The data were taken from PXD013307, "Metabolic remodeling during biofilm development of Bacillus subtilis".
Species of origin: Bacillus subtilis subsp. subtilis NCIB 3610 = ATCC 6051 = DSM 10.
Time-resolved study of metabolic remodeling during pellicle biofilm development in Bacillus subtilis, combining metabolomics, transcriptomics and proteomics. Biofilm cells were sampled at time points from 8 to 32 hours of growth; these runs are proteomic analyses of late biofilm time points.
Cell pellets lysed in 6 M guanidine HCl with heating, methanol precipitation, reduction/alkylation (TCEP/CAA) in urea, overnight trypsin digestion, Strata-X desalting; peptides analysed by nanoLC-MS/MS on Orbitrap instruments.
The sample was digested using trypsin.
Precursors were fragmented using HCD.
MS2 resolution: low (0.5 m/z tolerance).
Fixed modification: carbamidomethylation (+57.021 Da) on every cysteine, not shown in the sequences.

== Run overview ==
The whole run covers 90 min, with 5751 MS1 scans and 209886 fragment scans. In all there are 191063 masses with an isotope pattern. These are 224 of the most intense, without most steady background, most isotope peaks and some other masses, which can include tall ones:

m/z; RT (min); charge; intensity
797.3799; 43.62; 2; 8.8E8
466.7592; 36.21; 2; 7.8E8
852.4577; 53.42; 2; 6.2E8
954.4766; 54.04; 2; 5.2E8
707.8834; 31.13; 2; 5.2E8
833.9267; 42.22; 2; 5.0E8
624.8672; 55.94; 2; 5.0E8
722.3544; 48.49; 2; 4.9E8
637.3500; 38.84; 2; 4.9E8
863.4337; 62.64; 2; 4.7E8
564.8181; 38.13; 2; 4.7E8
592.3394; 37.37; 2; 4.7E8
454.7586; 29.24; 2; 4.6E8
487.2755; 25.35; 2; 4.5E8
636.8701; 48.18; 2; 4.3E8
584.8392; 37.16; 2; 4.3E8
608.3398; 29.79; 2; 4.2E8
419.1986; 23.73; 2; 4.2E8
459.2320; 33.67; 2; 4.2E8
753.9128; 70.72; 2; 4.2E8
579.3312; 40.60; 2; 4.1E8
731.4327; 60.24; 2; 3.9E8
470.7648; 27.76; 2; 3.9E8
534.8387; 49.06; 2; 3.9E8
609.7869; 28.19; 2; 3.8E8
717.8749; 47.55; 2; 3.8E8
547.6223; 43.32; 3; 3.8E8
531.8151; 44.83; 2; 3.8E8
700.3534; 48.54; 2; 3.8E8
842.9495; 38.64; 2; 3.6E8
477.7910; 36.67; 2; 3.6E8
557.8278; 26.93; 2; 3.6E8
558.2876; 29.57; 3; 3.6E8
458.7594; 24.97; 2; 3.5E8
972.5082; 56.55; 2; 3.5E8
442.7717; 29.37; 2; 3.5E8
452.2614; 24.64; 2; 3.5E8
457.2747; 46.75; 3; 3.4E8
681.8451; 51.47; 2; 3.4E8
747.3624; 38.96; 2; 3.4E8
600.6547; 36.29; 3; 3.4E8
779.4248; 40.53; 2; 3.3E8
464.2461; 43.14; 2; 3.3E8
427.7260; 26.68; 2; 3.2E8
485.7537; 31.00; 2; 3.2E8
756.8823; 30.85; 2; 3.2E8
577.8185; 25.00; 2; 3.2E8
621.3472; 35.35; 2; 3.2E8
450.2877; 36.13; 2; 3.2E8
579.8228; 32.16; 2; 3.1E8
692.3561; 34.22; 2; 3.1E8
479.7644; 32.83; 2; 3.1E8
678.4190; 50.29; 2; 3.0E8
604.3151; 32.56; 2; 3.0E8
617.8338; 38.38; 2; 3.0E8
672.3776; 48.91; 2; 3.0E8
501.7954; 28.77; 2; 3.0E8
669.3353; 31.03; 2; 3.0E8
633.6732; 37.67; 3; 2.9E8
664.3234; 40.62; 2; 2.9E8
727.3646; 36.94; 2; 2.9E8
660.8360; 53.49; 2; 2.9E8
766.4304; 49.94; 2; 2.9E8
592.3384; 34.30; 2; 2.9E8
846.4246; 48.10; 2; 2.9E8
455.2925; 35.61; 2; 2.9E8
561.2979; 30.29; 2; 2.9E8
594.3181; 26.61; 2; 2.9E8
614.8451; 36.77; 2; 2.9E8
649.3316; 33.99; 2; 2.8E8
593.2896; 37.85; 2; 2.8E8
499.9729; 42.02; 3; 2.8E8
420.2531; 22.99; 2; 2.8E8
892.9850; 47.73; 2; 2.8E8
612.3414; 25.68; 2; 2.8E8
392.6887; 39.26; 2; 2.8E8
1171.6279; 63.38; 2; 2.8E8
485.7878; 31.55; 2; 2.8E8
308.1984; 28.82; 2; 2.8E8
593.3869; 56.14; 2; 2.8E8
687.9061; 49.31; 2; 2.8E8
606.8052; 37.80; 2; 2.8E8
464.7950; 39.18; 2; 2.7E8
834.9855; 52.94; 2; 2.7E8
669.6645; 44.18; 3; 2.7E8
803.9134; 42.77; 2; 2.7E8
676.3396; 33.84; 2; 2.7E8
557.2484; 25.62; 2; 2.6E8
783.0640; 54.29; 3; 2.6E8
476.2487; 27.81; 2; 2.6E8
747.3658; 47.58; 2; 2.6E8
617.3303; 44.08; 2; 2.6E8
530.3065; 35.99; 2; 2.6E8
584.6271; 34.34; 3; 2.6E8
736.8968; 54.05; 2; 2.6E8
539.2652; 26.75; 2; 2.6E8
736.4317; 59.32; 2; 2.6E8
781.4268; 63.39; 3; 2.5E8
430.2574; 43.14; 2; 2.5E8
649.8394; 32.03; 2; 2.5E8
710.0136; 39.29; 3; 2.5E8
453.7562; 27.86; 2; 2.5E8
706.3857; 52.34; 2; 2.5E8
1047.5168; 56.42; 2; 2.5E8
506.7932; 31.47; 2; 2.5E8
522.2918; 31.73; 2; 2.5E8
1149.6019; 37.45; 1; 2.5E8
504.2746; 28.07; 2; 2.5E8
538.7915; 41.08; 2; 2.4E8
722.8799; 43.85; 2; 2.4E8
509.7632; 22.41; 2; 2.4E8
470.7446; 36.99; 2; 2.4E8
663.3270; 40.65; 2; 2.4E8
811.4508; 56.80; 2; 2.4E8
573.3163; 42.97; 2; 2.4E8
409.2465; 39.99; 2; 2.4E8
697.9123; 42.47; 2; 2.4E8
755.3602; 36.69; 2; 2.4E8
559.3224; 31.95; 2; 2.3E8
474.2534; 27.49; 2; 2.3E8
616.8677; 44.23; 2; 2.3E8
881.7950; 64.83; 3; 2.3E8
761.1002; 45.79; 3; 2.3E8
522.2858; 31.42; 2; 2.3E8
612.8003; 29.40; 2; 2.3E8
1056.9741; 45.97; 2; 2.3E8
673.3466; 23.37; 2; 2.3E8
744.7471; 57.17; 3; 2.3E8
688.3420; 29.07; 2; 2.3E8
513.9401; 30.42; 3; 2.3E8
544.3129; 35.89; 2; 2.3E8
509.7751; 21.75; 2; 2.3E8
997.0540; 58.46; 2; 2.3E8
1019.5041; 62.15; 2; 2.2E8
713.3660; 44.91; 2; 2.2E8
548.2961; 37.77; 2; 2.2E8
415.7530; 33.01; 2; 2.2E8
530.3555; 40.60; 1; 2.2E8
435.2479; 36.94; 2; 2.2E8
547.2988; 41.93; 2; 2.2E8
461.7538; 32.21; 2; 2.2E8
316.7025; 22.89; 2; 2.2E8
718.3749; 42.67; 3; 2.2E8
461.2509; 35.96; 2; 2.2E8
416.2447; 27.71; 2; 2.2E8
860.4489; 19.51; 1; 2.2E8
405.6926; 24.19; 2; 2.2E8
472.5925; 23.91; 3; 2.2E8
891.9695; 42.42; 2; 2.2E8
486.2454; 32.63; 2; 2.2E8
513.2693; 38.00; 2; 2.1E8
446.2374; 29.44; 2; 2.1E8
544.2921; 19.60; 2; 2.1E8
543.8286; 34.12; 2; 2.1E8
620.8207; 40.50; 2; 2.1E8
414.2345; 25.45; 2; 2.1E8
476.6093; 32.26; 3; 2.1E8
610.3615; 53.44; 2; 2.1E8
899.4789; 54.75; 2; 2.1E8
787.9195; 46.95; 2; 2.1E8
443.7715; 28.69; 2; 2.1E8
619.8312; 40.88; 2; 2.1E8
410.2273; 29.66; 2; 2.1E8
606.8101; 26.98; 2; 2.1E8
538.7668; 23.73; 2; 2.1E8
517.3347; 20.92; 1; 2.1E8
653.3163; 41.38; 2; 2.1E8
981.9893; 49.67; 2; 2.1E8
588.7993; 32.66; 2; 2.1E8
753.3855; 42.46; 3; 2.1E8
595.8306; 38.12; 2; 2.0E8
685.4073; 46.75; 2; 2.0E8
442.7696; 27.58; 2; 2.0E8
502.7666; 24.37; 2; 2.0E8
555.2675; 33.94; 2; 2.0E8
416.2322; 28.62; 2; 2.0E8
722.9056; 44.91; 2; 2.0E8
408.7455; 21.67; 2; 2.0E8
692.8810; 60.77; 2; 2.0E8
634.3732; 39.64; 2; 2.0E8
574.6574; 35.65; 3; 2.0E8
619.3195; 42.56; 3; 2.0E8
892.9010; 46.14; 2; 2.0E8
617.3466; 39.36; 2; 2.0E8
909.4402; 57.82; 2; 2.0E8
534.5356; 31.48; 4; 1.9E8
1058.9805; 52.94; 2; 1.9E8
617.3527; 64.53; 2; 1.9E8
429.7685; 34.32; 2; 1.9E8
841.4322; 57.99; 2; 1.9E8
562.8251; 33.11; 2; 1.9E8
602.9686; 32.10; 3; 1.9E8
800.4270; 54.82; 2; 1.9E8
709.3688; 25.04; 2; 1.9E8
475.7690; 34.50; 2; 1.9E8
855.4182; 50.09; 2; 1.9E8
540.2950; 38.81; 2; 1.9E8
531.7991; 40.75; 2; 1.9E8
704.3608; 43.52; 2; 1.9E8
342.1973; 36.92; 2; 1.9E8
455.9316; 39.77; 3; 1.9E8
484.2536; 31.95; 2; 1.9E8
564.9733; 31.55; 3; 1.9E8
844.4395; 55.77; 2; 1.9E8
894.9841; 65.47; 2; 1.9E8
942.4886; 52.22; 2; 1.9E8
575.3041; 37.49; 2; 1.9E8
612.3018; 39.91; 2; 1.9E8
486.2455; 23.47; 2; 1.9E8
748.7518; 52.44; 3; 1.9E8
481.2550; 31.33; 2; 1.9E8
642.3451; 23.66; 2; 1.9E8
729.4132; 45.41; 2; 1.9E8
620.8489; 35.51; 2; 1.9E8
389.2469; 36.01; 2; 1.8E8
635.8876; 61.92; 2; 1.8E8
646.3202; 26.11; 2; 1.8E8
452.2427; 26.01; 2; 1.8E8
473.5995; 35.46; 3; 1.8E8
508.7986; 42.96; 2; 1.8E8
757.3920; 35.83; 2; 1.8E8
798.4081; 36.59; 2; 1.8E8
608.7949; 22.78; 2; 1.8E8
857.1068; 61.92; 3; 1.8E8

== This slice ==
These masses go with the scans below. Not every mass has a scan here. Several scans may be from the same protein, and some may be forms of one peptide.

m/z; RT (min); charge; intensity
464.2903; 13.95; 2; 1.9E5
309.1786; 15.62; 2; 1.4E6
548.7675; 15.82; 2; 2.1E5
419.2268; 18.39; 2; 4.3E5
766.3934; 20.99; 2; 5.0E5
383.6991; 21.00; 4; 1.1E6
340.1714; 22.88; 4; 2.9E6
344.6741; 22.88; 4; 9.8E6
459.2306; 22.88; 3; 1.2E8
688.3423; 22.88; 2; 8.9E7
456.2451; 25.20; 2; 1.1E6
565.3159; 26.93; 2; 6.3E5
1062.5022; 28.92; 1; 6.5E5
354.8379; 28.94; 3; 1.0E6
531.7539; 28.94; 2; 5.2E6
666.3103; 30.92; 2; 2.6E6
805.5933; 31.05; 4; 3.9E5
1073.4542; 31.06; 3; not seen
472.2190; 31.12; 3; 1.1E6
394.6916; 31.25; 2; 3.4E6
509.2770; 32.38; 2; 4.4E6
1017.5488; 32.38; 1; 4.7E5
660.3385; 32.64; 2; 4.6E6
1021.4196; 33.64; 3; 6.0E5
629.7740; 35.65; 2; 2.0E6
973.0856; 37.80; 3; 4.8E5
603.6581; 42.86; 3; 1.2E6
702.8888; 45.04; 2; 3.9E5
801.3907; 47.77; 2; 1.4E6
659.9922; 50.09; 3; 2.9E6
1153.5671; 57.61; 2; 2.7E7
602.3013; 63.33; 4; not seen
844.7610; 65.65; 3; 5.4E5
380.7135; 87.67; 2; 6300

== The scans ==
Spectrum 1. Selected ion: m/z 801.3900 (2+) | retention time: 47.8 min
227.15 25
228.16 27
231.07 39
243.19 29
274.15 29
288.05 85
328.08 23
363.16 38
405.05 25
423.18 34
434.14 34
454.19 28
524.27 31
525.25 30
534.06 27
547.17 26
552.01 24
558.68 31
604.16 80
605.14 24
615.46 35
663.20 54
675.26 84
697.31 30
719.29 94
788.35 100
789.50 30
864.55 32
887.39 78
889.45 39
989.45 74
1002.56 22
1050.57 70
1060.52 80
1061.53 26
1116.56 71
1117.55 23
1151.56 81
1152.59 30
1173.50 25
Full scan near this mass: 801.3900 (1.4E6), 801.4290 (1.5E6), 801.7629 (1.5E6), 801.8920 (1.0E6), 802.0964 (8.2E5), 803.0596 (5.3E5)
Putative peptide: DDGYTYVIAGLASEK
Confidence in the match: confident, 99%
Source protein: Stage II sporulation protein B (spoIIB, P37575)
Ion assignments:
788.35  y8+
288.05  b3+
675.26  y7+
1151.56  y11+
604.16  y6+
887.39  y9+
1050.57  y10+
231.07  b2+
363.16  y3+
434.14  y4+
789.50  y8+ isotope
1152.59  y11+ isotope
534.06  b5-H2O+
547.17  y5+
552.01  b5+
605.14  y6+ isotope

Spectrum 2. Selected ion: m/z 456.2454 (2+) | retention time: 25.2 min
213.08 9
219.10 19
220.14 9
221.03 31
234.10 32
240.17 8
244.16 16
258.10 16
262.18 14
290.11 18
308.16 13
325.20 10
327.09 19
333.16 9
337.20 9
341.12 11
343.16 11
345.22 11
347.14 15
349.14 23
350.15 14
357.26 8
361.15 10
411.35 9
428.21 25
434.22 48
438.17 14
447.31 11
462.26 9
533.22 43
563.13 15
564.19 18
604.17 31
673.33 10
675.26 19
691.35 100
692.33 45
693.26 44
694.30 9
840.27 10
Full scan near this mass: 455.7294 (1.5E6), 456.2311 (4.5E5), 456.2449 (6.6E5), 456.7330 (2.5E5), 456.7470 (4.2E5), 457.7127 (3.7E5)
Putative peptide: GYSAVSLSK
Confidence in the match: confident, 99%
Source protein: Stage II sporulation protein B (spoIIB, P37575)
Ion assignments:
691.35  y7+
434.22  y4+
692.33  y7+ isotope
533.22  y5+
234.10  y2+
604.17  y6+
221.03  b2+
290.11  b3-H2O+
347.14  y3+
308.16  b3+
447.31  parent-H2O++
673.33  y7-H2O+
361.15  b4-H2O+

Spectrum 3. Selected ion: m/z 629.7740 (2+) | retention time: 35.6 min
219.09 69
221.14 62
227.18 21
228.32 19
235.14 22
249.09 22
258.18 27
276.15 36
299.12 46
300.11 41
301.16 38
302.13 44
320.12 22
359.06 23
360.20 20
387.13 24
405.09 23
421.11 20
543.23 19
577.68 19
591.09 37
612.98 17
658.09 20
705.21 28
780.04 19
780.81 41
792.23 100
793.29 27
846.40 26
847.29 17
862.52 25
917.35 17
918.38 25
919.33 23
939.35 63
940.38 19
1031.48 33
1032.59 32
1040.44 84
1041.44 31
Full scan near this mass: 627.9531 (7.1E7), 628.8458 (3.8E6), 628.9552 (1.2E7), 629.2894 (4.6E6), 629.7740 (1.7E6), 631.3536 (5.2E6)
Putative peptide: SMTFSNWEEK
Confidence in the match: confident, 99%
Source protein: Stage II sporulation protein B (spoIIB, P37575)
Ion assignments:
792.23  y6+
1040.44  y8+
219.09  b2+
939.35  y7+
302.13  b3-H2O+
591.09  y4+
276.15  y2+
1041.44  y8+ isotope
705.21  y5+
793.29  y6+ isotope
387.13  y3-H2O+
405.09  y3+
320.12  b3+
940.38  y7+ isotope

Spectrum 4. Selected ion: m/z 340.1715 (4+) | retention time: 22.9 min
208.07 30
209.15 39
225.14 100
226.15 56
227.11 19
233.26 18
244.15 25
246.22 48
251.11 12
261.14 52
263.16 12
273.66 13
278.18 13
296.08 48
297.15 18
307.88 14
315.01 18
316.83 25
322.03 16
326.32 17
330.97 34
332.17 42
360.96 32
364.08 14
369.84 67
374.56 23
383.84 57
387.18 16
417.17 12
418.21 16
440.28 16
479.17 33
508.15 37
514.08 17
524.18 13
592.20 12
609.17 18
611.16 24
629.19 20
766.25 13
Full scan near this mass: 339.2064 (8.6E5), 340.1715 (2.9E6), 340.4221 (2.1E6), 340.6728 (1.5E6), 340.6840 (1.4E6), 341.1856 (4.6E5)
Putative peptide: SHAYT(-h2o)SHLFANK
Confidence in the match: leaning, 70%
Other contenders: SHAYTS(-h2o)HLFANK - doubtful, 20%; something unlisted - doubtful, 10%
The peaks do not settle the modification site.
Source protein: Large ribosomal subunit protein bL35 (rpmI, P55874)
Ion assignments (top candidate):
225.14  b2+
383.84  b7++
261.14  y2+
296.08  b3+
332.17  y3+
479.17  y4+
244.15  y2-NH3+ or y6+++
629.19  b6+
315.01  b6++
440.28  b8++
766.25  b7+
278.18  b3-H2O+
524.18  b5-H2O+
592.20  y5+

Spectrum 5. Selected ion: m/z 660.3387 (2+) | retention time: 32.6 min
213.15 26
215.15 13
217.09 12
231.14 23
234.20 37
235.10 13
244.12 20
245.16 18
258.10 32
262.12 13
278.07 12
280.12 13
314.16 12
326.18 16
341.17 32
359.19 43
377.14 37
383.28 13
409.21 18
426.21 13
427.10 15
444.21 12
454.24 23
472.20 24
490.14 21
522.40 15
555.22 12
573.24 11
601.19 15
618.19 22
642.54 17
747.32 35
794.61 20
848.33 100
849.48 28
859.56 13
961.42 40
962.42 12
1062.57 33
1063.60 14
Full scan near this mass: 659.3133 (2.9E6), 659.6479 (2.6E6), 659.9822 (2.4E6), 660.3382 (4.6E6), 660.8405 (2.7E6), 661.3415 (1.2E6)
Putative peptide: GAETLTEQLTEK
Confidence in the match: confident, 99%
Source protein: Stage II sporulation protein B (spoIIB, P37575)
Ion assignments:
848.33  y7+
359.19  b4+
961.42  y8+
377.14  y3+
747.32  y6+
1062.57  y9+
258.10  b3+
341.17  b4-H2O+
849.48  y7+ isotope
472.20  b5+
454.24  b5-H2O+
618.19  y5+
490.14  y4+
601.19  y5-NH3+
1063.60  y9+ isotope
555.22  b6-H2O+
962.42  y8+ isotope
444.21  a5+
573.24  b6+

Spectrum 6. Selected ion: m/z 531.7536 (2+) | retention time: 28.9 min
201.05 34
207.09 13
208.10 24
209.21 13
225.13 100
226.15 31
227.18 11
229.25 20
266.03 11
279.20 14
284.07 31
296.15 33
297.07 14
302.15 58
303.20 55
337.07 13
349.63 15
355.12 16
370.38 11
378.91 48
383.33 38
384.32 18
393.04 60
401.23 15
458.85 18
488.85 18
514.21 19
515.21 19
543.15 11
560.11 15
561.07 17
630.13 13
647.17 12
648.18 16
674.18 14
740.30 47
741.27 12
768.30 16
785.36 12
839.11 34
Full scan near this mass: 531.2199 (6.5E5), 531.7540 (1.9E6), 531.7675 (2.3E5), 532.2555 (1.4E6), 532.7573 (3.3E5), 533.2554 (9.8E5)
Putative peptide: SHAYTSHLF
Confidence in the match: fairly confident, 95%
Source protein: Large ribosomal subunit protein bL35 (rpmI, P55874)
Ion assignments:
225.13  b2+
296.15  b3+
560.11  b5+
279.20  y2+
207.09  b2-H2O+
647.17  b6+

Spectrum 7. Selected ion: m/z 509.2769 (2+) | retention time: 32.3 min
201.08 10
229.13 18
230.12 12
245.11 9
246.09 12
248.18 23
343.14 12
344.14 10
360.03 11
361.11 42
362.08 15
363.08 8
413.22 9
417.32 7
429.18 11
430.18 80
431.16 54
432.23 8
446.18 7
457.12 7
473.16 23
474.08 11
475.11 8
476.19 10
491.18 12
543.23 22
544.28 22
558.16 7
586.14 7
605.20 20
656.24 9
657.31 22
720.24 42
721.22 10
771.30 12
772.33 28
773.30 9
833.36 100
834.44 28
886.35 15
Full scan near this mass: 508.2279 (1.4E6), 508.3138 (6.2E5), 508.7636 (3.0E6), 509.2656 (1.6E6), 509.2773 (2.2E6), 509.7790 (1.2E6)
Putative peptide: AILDEDITK
Confidence in the match: confident, 99%
Source protein: Stage II sporulation protein B (spoIIB, P37575)
Ion assignments:
833.36  y7+
720.24  y6+
361.11  y3+
834.44  y7+ isotope
248.18  y2+
657.31  b6+
605.20  y5+
343.14  y3-H2O+
721.22  y6+ isotope
476.19  y4+
413.22  b4+
417.32  y7++

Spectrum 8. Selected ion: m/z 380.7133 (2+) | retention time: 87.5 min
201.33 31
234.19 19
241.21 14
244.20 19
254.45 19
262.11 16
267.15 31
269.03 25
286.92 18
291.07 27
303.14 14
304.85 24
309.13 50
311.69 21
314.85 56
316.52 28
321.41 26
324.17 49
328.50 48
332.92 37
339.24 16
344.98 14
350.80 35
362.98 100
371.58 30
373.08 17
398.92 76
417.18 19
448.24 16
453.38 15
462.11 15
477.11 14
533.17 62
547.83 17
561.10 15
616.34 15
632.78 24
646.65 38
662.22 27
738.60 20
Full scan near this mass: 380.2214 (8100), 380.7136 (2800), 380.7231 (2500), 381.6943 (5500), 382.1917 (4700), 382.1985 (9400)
Putative peptide: no peptide assigned

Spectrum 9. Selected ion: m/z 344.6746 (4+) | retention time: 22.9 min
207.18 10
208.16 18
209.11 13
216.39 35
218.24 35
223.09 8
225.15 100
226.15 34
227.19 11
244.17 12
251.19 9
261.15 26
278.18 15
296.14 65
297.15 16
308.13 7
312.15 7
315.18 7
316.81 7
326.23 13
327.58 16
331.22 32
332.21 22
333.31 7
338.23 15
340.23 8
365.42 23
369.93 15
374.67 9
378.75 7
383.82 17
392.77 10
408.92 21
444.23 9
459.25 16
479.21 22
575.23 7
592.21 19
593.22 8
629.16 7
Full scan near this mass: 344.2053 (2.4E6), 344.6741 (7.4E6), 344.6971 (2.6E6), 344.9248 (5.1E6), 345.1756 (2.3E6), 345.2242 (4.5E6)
Relative to scan 6, this peptide measures about 313.18 Da heavier. Shared peaks include that scan's b2+ and b3+. Moved by the same mass: scan 6's y2+ to 592.21 (y5+ here).
Putative peptide: SHAYTSHLFANK
Confidence in the match: confident, 99%
Source protein: Large ribosomal subunit protein bL35 (rpmI, P55874)
Ion assignments:
225.15  b2+
296.14  b3+
261.15  y2+
365.42  y6++
332.21  y3+
479.21  y4+
408.92  y7++
592.21  y5+
383.82  b7-H2O++
459.25  b4+ or y8++
244.17  y2-NH3+ or y6+++
392.77  b7++
340.23  parent-H2O++++
593.22  y5+ isotope
575.23  y5-NH3+

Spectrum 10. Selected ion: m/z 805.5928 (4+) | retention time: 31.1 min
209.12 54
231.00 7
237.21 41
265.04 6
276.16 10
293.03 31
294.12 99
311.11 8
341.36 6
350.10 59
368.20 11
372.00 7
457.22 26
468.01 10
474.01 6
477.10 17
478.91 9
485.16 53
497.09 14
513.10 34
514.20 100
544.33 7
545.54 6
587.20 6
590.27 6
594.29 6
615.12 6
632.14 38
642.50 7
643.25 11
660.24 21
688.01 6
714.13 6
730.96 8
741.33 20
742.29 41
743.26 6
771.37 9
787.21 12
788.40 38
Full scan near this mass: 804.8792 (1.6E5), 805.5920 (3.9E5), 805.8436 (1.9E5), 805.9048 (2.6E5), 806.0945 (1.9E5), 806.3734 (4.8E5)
Putative peptide: none found

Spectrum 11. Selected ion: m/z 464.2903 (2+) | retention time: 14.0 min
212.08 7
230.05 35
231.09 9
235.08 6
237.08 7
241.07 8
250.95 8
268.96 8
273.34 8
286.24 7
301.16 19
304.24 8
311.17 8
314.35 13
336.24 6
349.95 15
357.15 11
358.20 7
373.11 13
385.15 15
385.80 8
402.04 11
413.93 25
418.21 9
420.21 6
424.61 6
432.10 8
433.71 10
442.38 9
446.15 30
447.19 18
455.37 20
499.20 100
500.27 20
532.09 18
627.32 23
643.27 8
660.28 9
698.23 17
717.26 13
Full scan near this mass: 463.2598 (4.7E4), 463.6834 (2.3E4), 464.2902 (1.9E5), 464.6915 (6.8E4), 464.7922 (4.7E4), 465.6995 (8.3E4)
Putative peptide: TGAAKPVKR
Confidence in the match: confident, 99%
Source protein: Stage II sporulation protein B (spoIIB, P37575)
Ion assignments:
499.20  y4+
230.05  b3+
413.93  y8++
627.32  y5+
500.27  y4+ isotope
455.37  parent-H2O++
301.16  b4+
698.23  y6+
349.95  y6++
385.15  y3-NH3+ or y7++
314.35  y5++
402.04  y3+
212.08  b3-H2O+

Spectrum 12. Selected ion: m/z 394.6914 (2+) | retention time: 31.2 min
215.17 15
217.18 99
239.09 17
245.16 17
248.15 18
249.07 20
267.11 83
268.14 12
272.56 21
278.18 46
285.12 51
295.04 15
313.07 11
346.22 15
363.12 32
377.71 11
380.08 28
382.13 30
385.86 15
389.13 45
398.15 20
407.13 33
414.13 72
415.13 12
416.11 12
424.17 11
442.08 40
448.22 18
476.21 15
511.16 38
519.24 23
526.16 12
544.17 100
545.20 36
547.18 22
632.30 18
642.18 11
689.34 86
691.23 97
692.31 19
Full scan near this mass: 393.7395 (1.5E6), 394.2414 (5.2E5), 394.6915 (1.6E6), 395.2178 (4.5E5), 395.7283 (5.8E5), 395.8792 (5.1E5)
Putative peptide: none found

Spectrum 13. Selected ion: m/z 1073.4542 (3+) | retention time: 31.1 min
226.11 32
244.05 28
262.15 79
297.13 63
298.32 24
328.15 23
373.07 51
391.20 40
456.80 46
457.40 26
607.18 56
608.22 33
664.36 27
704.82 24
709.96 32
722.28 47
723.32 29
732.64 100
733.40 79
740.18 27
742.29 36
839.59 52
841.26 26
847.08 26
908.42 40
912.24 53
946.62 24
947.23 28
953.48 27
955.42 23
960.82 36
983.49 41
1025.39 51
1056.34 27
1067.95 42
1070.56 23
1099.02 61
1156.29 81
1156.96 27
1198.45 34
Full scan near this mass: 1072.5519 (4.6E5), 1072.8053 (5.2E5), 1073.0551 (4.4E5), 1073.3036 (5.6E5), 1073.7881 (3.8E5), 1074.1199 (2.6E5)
Putative peptide: RQAEQEVAASQEHPDEDEFNWDSEEDK
Confidence in the match: confident, 99%
Source protein: Stage II sporulation protein B (spoIIB, P37575)
Ion assignments:
1156.29  b20++
262.15  y2+
1099.02  b19++
607.18  y5+
912.24  y23+++
1025.39  b18++
722.28  y6+
456.80  b8++
983.49  b9+
391.20  y3+
908.42  y7+
960.82  b17++
742.29  b6+
1198.45  b11+
723.32  y6+ isotope
244.05  y2-H2O+
664.36  b12++
841.26  b7+
946.62  y15++
328.15  a3+
955.42  y24+++ or a9+
1070.56  b10+

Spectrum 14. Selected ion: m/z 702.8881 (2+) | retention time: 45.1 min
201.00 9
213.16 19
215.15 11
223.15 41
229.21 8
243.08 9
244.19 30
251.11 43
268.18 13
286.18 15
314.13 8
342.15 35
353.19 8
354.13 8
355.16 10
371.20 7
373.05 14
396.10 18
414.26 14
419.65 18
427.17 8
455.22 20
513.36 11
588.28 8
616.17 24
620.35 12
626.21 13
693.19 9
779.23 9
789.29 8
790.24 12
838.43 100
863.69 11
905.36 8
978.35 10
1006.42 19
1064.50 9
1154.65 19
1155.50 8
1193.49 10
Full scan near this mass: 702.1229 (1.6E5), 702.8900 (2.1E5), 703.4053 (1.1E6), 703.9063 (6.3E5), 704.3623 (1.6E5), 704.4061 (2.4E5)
Putative peptide: HLYVLYPFQPK
Confidence in the match: confident, 99%
Source protein: TPR repeat-containing protein YsoA (ysoA, P94569)
Ion assignments:
251.11  b2+
223.15  a2+
244.19  y2+
616.17  y5+
1154.65  y9+
396.10  b3-H2O+
414.26  b3+
626.21  b5+
513.36  b4+
355.16  y3-NH3+
779.23  y6+
354.13  y3-H2O+
1155.50  y9+ isotope
789.29  b6+

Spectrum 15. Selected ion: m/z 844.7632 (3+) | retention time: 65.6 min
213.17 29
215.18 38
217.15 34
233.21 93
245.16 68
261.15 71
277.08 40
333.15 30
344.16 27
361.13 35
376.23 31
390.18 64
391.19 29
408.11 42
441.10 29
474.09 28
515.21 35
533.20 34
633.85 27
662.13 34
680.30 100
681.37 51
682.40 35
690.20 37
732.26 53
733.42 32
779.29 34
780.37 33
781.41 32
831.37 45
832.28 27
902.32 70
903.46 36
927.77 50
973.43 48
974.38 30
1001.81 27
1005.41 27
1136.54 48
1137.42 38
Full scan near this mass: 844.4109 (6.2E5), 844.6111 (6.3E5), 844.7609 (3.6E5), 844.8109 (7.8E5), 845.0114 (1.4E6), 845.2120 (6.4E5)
Putative peptide: VLDETLGNENPTLYAAVEELWR
Confidence in the match: fairly confident, 90%
Source protein: TPR repeat-containing protein YsoA (ysoA, P94569)
Ion assignments:
902.32  y7+
732.26  y5+
973.43  y8+
1136.54  y9+
831.37  y6+
1137.42  y9+ isotope
903.46  y7+ isotope
361.13  y2+
733.42  y5+ isotope
974.38  y8+ isotope
213.17  b2+
474.09  y3+
344.16  y2-NH3+
832.28  y6+ isotope

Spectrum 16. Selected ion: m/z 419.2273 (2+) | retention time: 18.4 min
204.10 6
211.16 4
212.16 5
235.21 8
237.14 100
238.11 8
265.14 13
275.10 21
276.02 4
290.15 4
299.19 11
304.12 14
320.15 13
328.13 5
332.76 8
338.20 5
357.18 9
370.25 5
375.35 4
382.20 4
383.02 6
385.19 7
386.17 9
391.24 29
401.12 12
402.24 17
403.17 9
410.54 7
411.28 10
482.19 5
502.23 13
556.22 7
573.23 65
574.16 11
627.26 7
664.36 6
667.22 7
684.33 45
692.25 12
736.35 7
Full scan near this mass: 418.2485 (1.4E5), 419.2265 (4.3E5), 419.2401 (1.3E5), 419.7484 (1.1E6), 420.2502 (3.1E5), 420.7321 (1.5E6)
Putative peptide: TYAVQAGK
Confidence in the match: confident, 99%
Source protein: Stage II sporulation protein B (spoIIB, P37575)
Ion assignments:
237.14  a2+
573.23  y6+
275.10  y3+
265.14  b2+
502.23  y5+
574.16  y6+ isotope
386.17  y4-NH3+
403.17  y4+
556.22  y6-NH3+
736.35  y7+
385.19  y4-H2O+
204.10  y2+

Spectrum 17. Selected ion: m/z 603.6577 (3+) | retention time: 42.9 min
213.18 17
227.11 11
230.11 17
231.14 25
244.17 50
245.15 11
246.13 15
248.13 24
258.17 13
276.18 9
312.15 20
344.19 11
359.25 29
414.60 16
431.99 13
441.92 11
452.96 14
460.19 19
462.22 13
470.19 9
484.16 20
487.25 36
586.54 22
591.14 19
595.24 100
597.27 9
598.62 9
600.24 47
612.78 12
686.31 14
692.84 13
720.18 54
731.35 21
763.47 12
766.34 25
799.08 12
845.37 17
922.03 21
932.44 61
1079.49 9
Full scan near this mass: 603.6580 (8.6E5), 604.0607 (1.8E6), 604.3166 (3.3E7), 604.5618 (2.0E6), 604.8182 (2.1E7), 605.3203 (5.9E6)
Putative peptide: VLASPEEQMNLIHSLK
Confidence in the match: fairly confident, 90%
Source protein: TPR repeat-containing protein YsoA (ysoA, P94569)
Ion assignments:
720.18  y12++
766.34  b14-H2O++
484.16  y4+
213.18  b2+
799.08  y14++
763.47  y13++
597.27  y5+ or b6+

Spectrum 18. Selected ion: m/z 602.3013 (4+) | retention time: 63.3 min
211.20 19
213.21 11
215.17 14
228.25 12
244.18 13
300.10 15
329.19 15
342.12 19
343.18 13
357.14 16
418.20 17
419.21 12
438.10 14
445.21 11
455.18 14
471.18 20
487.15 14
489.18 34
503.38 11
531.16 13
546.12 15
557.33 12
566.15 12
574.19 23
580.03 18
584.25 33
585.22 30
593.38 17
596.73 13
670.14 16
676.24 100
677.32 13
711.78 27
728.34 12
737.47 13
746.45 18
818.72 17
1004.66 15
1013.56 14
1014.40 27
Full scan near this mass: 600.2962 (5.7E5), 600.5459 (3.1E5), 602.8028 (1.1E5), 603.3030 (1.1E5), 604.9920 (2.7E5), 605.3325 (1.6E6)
Putative peptide: no reliable match

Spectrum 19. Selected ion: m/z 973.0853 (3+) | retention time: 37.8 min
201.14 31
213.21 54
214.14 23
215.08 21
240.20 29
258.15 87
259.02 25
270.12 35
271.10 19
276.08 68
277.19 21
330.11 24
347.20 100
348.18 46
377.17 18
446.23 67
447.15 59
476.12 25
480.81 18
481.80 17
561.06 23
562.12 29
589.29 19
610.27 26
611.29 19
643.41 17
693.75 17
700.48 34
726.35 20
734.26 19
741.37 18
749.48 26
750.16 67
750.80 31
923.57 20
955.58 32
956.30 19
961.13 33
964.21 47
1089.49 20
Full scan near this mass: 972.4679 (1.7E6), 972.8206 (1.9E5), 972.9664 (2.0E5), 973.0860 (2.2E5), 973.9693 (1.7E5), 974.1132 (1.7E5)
Putative peptide: no reliable match

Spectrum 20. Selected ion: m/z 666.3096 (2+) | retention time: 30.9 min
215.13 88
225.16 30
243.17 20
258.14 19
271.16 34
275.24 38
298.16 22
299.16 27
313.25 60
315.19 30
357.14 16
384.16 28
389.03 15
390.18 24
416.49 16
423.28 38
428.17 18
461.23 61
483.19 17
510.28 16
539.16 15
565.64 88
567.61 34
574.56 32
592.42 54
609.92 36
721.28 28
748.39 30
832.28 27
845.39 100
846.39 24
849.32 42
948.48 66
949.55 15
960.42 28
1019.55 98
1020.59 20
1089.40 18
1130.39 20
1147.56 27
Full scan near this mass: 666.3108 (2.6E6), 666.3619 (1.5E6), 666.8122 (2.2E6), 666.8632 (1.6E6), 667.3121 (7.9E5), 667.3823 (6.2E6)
Putative peptide: ELEDPSAEAGWK
Confidence in the match: confident, 99%
Source protein: Stage II sporulation protein B (spoIIB, P37575)
Ion assignments:
845.39  y8+
215.13  a2+
461.23  y4+
423.28  y8++
748.39  y7+
225.16  b2-H2O+
315.19  y2-H2O+
960.42  y9+
846.39  y8+ isotope
390.18  y3+
243.17  b2+
1089.40  y10+

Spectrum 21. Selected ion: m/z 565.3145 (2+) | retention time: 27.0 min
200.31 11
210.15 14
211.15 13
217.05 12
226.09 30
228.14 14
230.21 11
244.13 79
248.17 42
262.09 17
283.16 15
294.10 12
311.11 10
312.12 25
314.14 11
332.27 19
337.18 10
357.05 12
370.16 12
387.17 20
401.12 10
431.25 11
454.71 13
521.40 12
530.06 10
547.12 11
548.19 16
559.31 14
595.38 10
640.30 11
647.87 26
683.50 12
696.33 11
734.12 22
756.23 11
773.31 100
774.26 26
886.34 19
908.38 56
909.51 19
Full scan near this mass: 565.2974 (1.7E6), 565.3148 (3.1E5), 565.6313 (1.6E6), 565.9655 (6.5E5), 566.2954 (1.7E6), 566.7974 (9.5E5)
Putative peptide: SGVIPSSAVGQK
Confidence in the match: confident, 99%
Source protein: Regulatory protein RapC (rapC, P94415)
Ion assignments:
773.31  y8+
244.13  b3+
226.09  b3-H2O+
774.26  y8+ isotope
387.17  y8++
886.34  y9+
332.27  y3+
357.05  b4+
314.14  y3-H2O+
431.25  y4+

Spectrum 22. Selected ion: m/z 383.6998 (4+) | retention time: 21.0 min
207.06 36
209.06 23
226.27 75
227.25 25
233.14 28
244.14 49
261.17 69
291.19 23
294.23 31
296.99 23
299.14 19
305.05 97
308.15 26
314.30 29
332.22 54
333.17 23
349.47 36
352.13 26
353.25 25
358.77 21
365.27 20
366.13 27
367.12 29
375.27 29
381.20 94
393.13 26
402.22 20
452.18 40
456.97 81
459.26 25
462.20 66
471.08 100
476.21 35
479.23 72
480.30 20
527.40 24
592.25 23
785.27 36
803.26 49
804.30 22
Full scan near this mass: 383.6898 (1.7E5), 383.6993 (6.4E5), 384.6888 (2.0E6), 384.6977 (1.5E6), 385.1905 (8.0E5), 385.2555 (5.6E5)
Compared with scan 9, this peptide measures about 156.10 Da heavier. The peaks in common include that scan's y2+, y3+, y4+, y5+ and y6++. Moved by the same mass, divided by the ion's charge: that scan's b2+ to 381.20 (b3+ here), b3+ to 452.18 (b4+ here), b7++ to 471.08 (b8++ here).
Putative peptide: RSHAYTSHLFANK
Confidence in the match: confident, 99%
Source protein: Large ribosomal subunit protein bL35 (rpmI, P55874)
Ion assignments:
471.08  b8++
381.20  b3+
479.23  y4+
261.17  y2+
332.22  y3+
803.26  b7+
244.14  b2+
452.18  b4+
314.30  b8+++ or y3-H2O+
308.15  b5++
352.13  b9+++
459.26  y8++ or y12+++
527.40  b9++
592.25  y5+
804.30  b7+ isotope
358.77  b6++
480.30  y4+ isotope
365.27  y6++
402.22  b7++

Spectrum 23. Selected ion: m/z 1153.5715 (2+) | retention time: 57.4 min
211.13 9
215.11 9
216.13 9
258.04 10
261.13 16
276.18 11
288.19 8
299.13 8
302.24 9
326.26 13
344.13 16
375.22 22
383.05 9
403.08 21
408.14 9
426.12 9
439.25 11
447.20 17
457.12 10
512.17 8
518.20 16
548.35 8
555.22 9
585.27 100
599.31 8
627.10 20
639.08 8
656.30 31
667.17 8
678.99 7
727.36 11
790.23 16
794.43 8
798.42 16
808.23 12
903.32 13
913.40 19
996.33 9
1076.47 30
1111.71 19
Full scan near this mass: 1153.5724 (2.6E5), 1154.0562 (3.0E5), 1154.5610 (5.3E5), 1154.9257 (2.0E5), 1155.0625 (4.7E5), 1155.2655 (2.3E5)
Putative peptide: EVSQQLGQVLIDSDFEAWGGK
Confidence in the match: fairly confident, 90%
Source protein: Stage II sporulation protein B (spoIIB, P37575)
Ion assignments:
447.20  y4+
518.20  y5+
261.13  y3+
555.22  b5-NH3+
211.13  b2-H2O+
426.12  b4-H2O+
996.33  y9+
794.43  y7+
288.19  a3+
667.17  b6-H2O+

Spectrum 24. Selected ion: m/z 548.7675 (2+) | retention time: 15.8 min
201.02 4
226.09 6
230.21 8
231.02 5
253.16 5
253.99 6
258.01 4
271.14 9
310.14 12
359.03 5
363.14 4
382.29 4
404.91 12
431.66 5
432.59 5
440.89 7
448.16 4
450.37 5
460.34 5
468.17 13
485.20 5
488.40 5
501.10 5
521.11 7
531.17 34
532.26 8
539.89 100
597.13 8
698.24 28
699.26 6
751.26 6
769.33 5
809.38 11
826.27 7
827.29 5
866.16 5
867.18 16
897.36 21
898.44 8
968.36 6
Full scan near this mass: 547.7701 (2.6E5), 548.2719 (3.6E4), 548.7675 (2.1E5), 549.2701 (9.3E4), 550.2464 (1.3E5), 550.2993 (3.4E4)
Putative peptide: QAAQTEGTYK
Confidence in the match: confident, 99%
Source protein: Stage II sporulation protein B (spoIIB, P37575)
Ion assignments:
539.89  parent-H2O++
698.24  y6+
897.36  y8+
468.17  y4+
404.91  y7-H2O++
310.14  y2+
809.38  y7-NH3+
271.14  b3+
597.13  y5+
898.44  y8+ isotope
826.27  y7+
968.36  y9+
699.26  y6+ isotope
253.99  b3-NH3+
253.16  b3-H2O+
769.33  b8-H2O+

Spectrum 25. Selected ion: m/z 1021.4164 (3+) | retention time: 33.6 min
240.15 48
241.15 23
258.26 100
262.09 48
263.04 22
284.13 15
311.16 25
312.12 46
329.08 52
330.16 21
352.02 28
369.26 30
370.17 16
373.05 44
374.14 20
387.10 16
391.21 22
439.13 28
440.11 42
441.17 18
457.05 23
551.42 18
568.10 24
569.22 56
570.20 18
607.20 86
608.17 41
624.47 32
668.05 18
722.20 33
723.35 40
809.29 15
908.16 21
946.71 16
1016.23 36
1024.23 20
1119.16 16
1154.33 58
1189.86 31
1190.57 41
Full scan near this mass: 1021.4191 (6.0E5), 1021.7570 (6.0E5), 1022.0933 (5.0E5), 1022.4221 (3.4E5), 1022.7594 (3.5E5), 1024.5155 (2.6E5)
Compared with scan 13, this peptide measures about 156.11 Da lighter. Shared peaks include that scan's y2+, y3+, y5+, y6+, y7+ and y15++.
Putative peptide: QAEQEVAASQEHPDEDEFNWDSEEDK
Confidence in the match: fairly confident, 85%
Other contenders: something unlisted - doubtful, 15%
Source protein: Stage II sporulation protein B (spoIIB, P37575)
Ion assignments:
607.20  y5+
1154.33  y19++
329.08  b3+
262.09  y2+
440.11  b4-NH3+
608.17  y5+ isotope
722.20  y6+
1189.86  y20++
439.13  b4-H2O+
311.16  b3-H2O+
568.10  b5-H2O+
457.05  b4+
391.21  y3+
908.16  y7+
946.71  y15++
809.29  b8-H2O+

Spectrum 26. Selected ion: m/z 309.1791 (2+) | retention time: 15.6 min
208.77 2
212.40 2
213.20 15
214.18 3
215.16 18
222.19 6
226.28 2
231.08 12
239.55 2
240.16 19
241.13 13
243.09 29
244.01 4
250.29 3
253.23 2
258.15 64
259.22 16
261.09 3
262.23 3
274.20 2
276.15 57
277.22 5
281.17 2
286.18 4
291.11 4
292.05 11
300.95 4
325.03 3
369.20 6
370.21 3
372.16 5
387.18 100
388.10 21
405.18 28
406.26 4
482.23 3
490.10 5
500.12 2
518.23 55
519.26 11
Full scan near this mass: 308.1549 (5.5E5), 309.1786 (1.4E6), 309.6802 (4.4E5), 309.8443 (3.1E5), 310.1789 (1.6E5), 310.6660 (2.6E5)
Putative peptide: no reliable match

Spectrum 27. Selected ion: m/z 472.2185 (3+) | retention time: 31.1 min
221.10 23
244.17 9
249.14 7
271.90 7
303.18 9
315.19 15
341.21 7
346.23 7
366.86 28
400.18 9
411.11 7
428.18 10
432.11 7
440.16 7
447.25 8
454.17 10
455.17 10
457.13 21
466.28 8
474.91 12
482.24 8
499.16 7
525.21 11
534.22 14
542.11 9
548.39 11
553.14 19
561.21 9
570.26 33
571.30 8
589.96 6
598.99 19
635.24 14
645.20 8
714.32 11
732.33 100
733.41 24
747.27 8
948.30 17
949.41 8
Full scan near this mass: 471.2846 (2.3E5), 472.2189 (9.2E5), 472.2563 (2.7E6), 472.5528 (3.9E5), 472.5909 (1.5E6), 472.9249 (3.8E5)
Compared with scan 3, the neutral mass is about 156.10 Da heavier. Shifted by that mass: scan 3's y2+ to 432.11 (y3+ here), y3+ to 561.21 (y4+ here), y4+ to 747.27 (y5+ here), y6+ to 948.30 (y7+ here).
Putative peptide: SMTFSNWEEKR
Confidence in the match: fairly confident, 95%
Source protein: Stage II sporulation protein B (spoIIB, P37575)
Ion assignments:
598.99  y9++
948.30  y7+
474.91  y7++
548.39  y8++
303.18  y2+
561.21  y4+
747.27  y5+
949.41  y7+ isotope
432.11  y3+
589.96  y9-H2O++

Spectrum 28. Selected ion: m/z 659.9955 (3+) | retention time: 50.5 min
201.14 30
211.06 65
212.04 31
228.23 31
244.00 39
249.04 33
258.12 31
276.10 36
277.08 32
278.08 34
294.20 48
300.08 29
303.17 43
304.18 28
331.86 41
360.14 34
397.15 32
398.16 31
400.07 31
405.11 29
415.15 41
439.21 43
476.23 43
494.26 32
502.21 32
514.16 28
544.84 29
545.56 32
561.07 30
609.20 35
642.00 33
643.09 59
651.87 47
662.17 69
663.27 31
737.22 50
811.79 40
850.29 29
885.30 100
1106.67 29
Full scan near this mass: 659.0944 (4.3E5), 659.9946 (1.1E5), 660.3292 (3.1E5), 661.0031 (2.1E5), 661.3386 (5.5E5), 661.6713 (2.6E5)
Putative peptide: PLFGVNGSGMHCNLSLFK
Confidence in the match: tentative, 60%
Other contenders: something unlisted - tentative, 40%
Source protein: Glutamine synthetase (glnA, P12425), if the peptide is right
Ion assignments:
211.06  b2+
294.20  y2+
415.15  b4+ or b9++
276.10  y2-H2O+
494.26  y4+
514.16  b5+

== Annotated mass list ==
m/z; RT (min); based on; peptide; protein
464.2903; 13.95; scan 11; TGAAKPVKR; spoIIB
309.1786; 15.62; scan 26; unlabelled; -
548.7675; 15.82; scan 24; QAAQTEGTYK; spoIIB
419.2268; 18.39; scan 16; TYAVQAGK; spoIIB
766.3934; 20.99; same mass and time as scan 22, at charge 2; RSHAYTSHLFANK; rpmI
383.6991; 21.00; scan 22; RSHAYTSHLFANK; rpmI
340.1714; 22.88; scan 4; SHAYT(-h2o)SHLFANK (site uncertain); rpmI
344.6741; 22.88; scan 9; SHAYTSHLFANK; rpmI
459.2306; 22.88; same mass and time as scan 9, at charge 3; SHAYTSHLFANK; rpmI
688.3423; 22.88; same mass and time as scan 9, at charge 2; SHAYTSHLFANK; rpmI
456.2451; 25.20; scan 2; GYSAVSLSK; spoIIB
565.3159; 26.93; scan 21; SGVIPSSAVGQK; rapC
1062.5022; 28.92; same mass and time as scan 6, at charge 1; SHAYTSHLF; rpmI
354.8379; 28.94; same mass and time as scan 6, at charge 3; SHAYTSHLF; rpmI
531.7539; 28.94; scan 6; SHAYTSHLF; rpmI
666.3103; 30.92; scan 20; ELEDPSAEAGWK; spoIIB
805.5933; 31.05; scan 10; unlabelled; -
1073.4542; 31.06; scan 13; RQAEQEVAASQEHPDEDEFNWDSEEDK; spoIIB
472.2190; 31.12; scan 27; SMTFSNWEEKR; spoIIB
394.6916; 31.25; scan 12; unlabelled; -
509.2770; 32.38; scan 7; AILDEDITK; spoIIB
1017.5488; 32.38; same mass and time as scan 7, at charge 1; AILDEDITK; spoIIB
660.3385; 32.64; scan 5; GAETLTEQLTEK; spoIIB
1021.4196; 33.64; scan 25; QAEQEVAASQEHPDEDEFNWDSEEDK; spoIIB
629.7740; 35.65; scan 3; SMTFSNWEEK; spoIIB
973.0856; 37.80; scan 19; unlabelled; -
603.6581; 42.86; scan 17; VLASPEEQMNLIHSLK; ysoA
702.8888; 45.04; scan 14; HLYVLYPFQPK; ysoA
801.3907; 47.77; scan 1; DDGYTYVIAGLASEK; spoIIB
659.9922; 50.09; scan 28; PLFGVNGSGMHCNLSLFK (uncertain); glnA, if the peptide is right
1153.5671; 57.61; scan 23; EVSQQLGQVLIDSDFEAWGGK; spoIIB
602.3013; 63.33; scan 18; unlabelled; -
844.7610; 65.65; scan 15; VLDETLGNENPTLYAAVEELWR; ysoA
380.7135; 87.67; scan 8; unlabelled; -

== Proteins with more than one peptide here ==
- Scans 1, 2, 3, 5, 7, 11, 13, 16, 20, 23, 24, 25 and 27: 13 peptides of Stage II sporulation protein B (spoIIB, P37575). These scans cover residues 41-77, 102-110, 170-187, 193-249, 273-281 and 311-322 of its 332 residues.
- Scans 4, 6, 9 and 22: 3 peptides of Large ribosomal subunit protein bL35 (rpmI, P55874). These scans cover residues 24-36 of its 66 residues.
- Scans 14, 15 and 17: 3 peptides of TPR repeat-containing protein YsoA (ysoA, P94569). These scans cover residues 159-174, 246-267 and 269-279 of its 334 residues.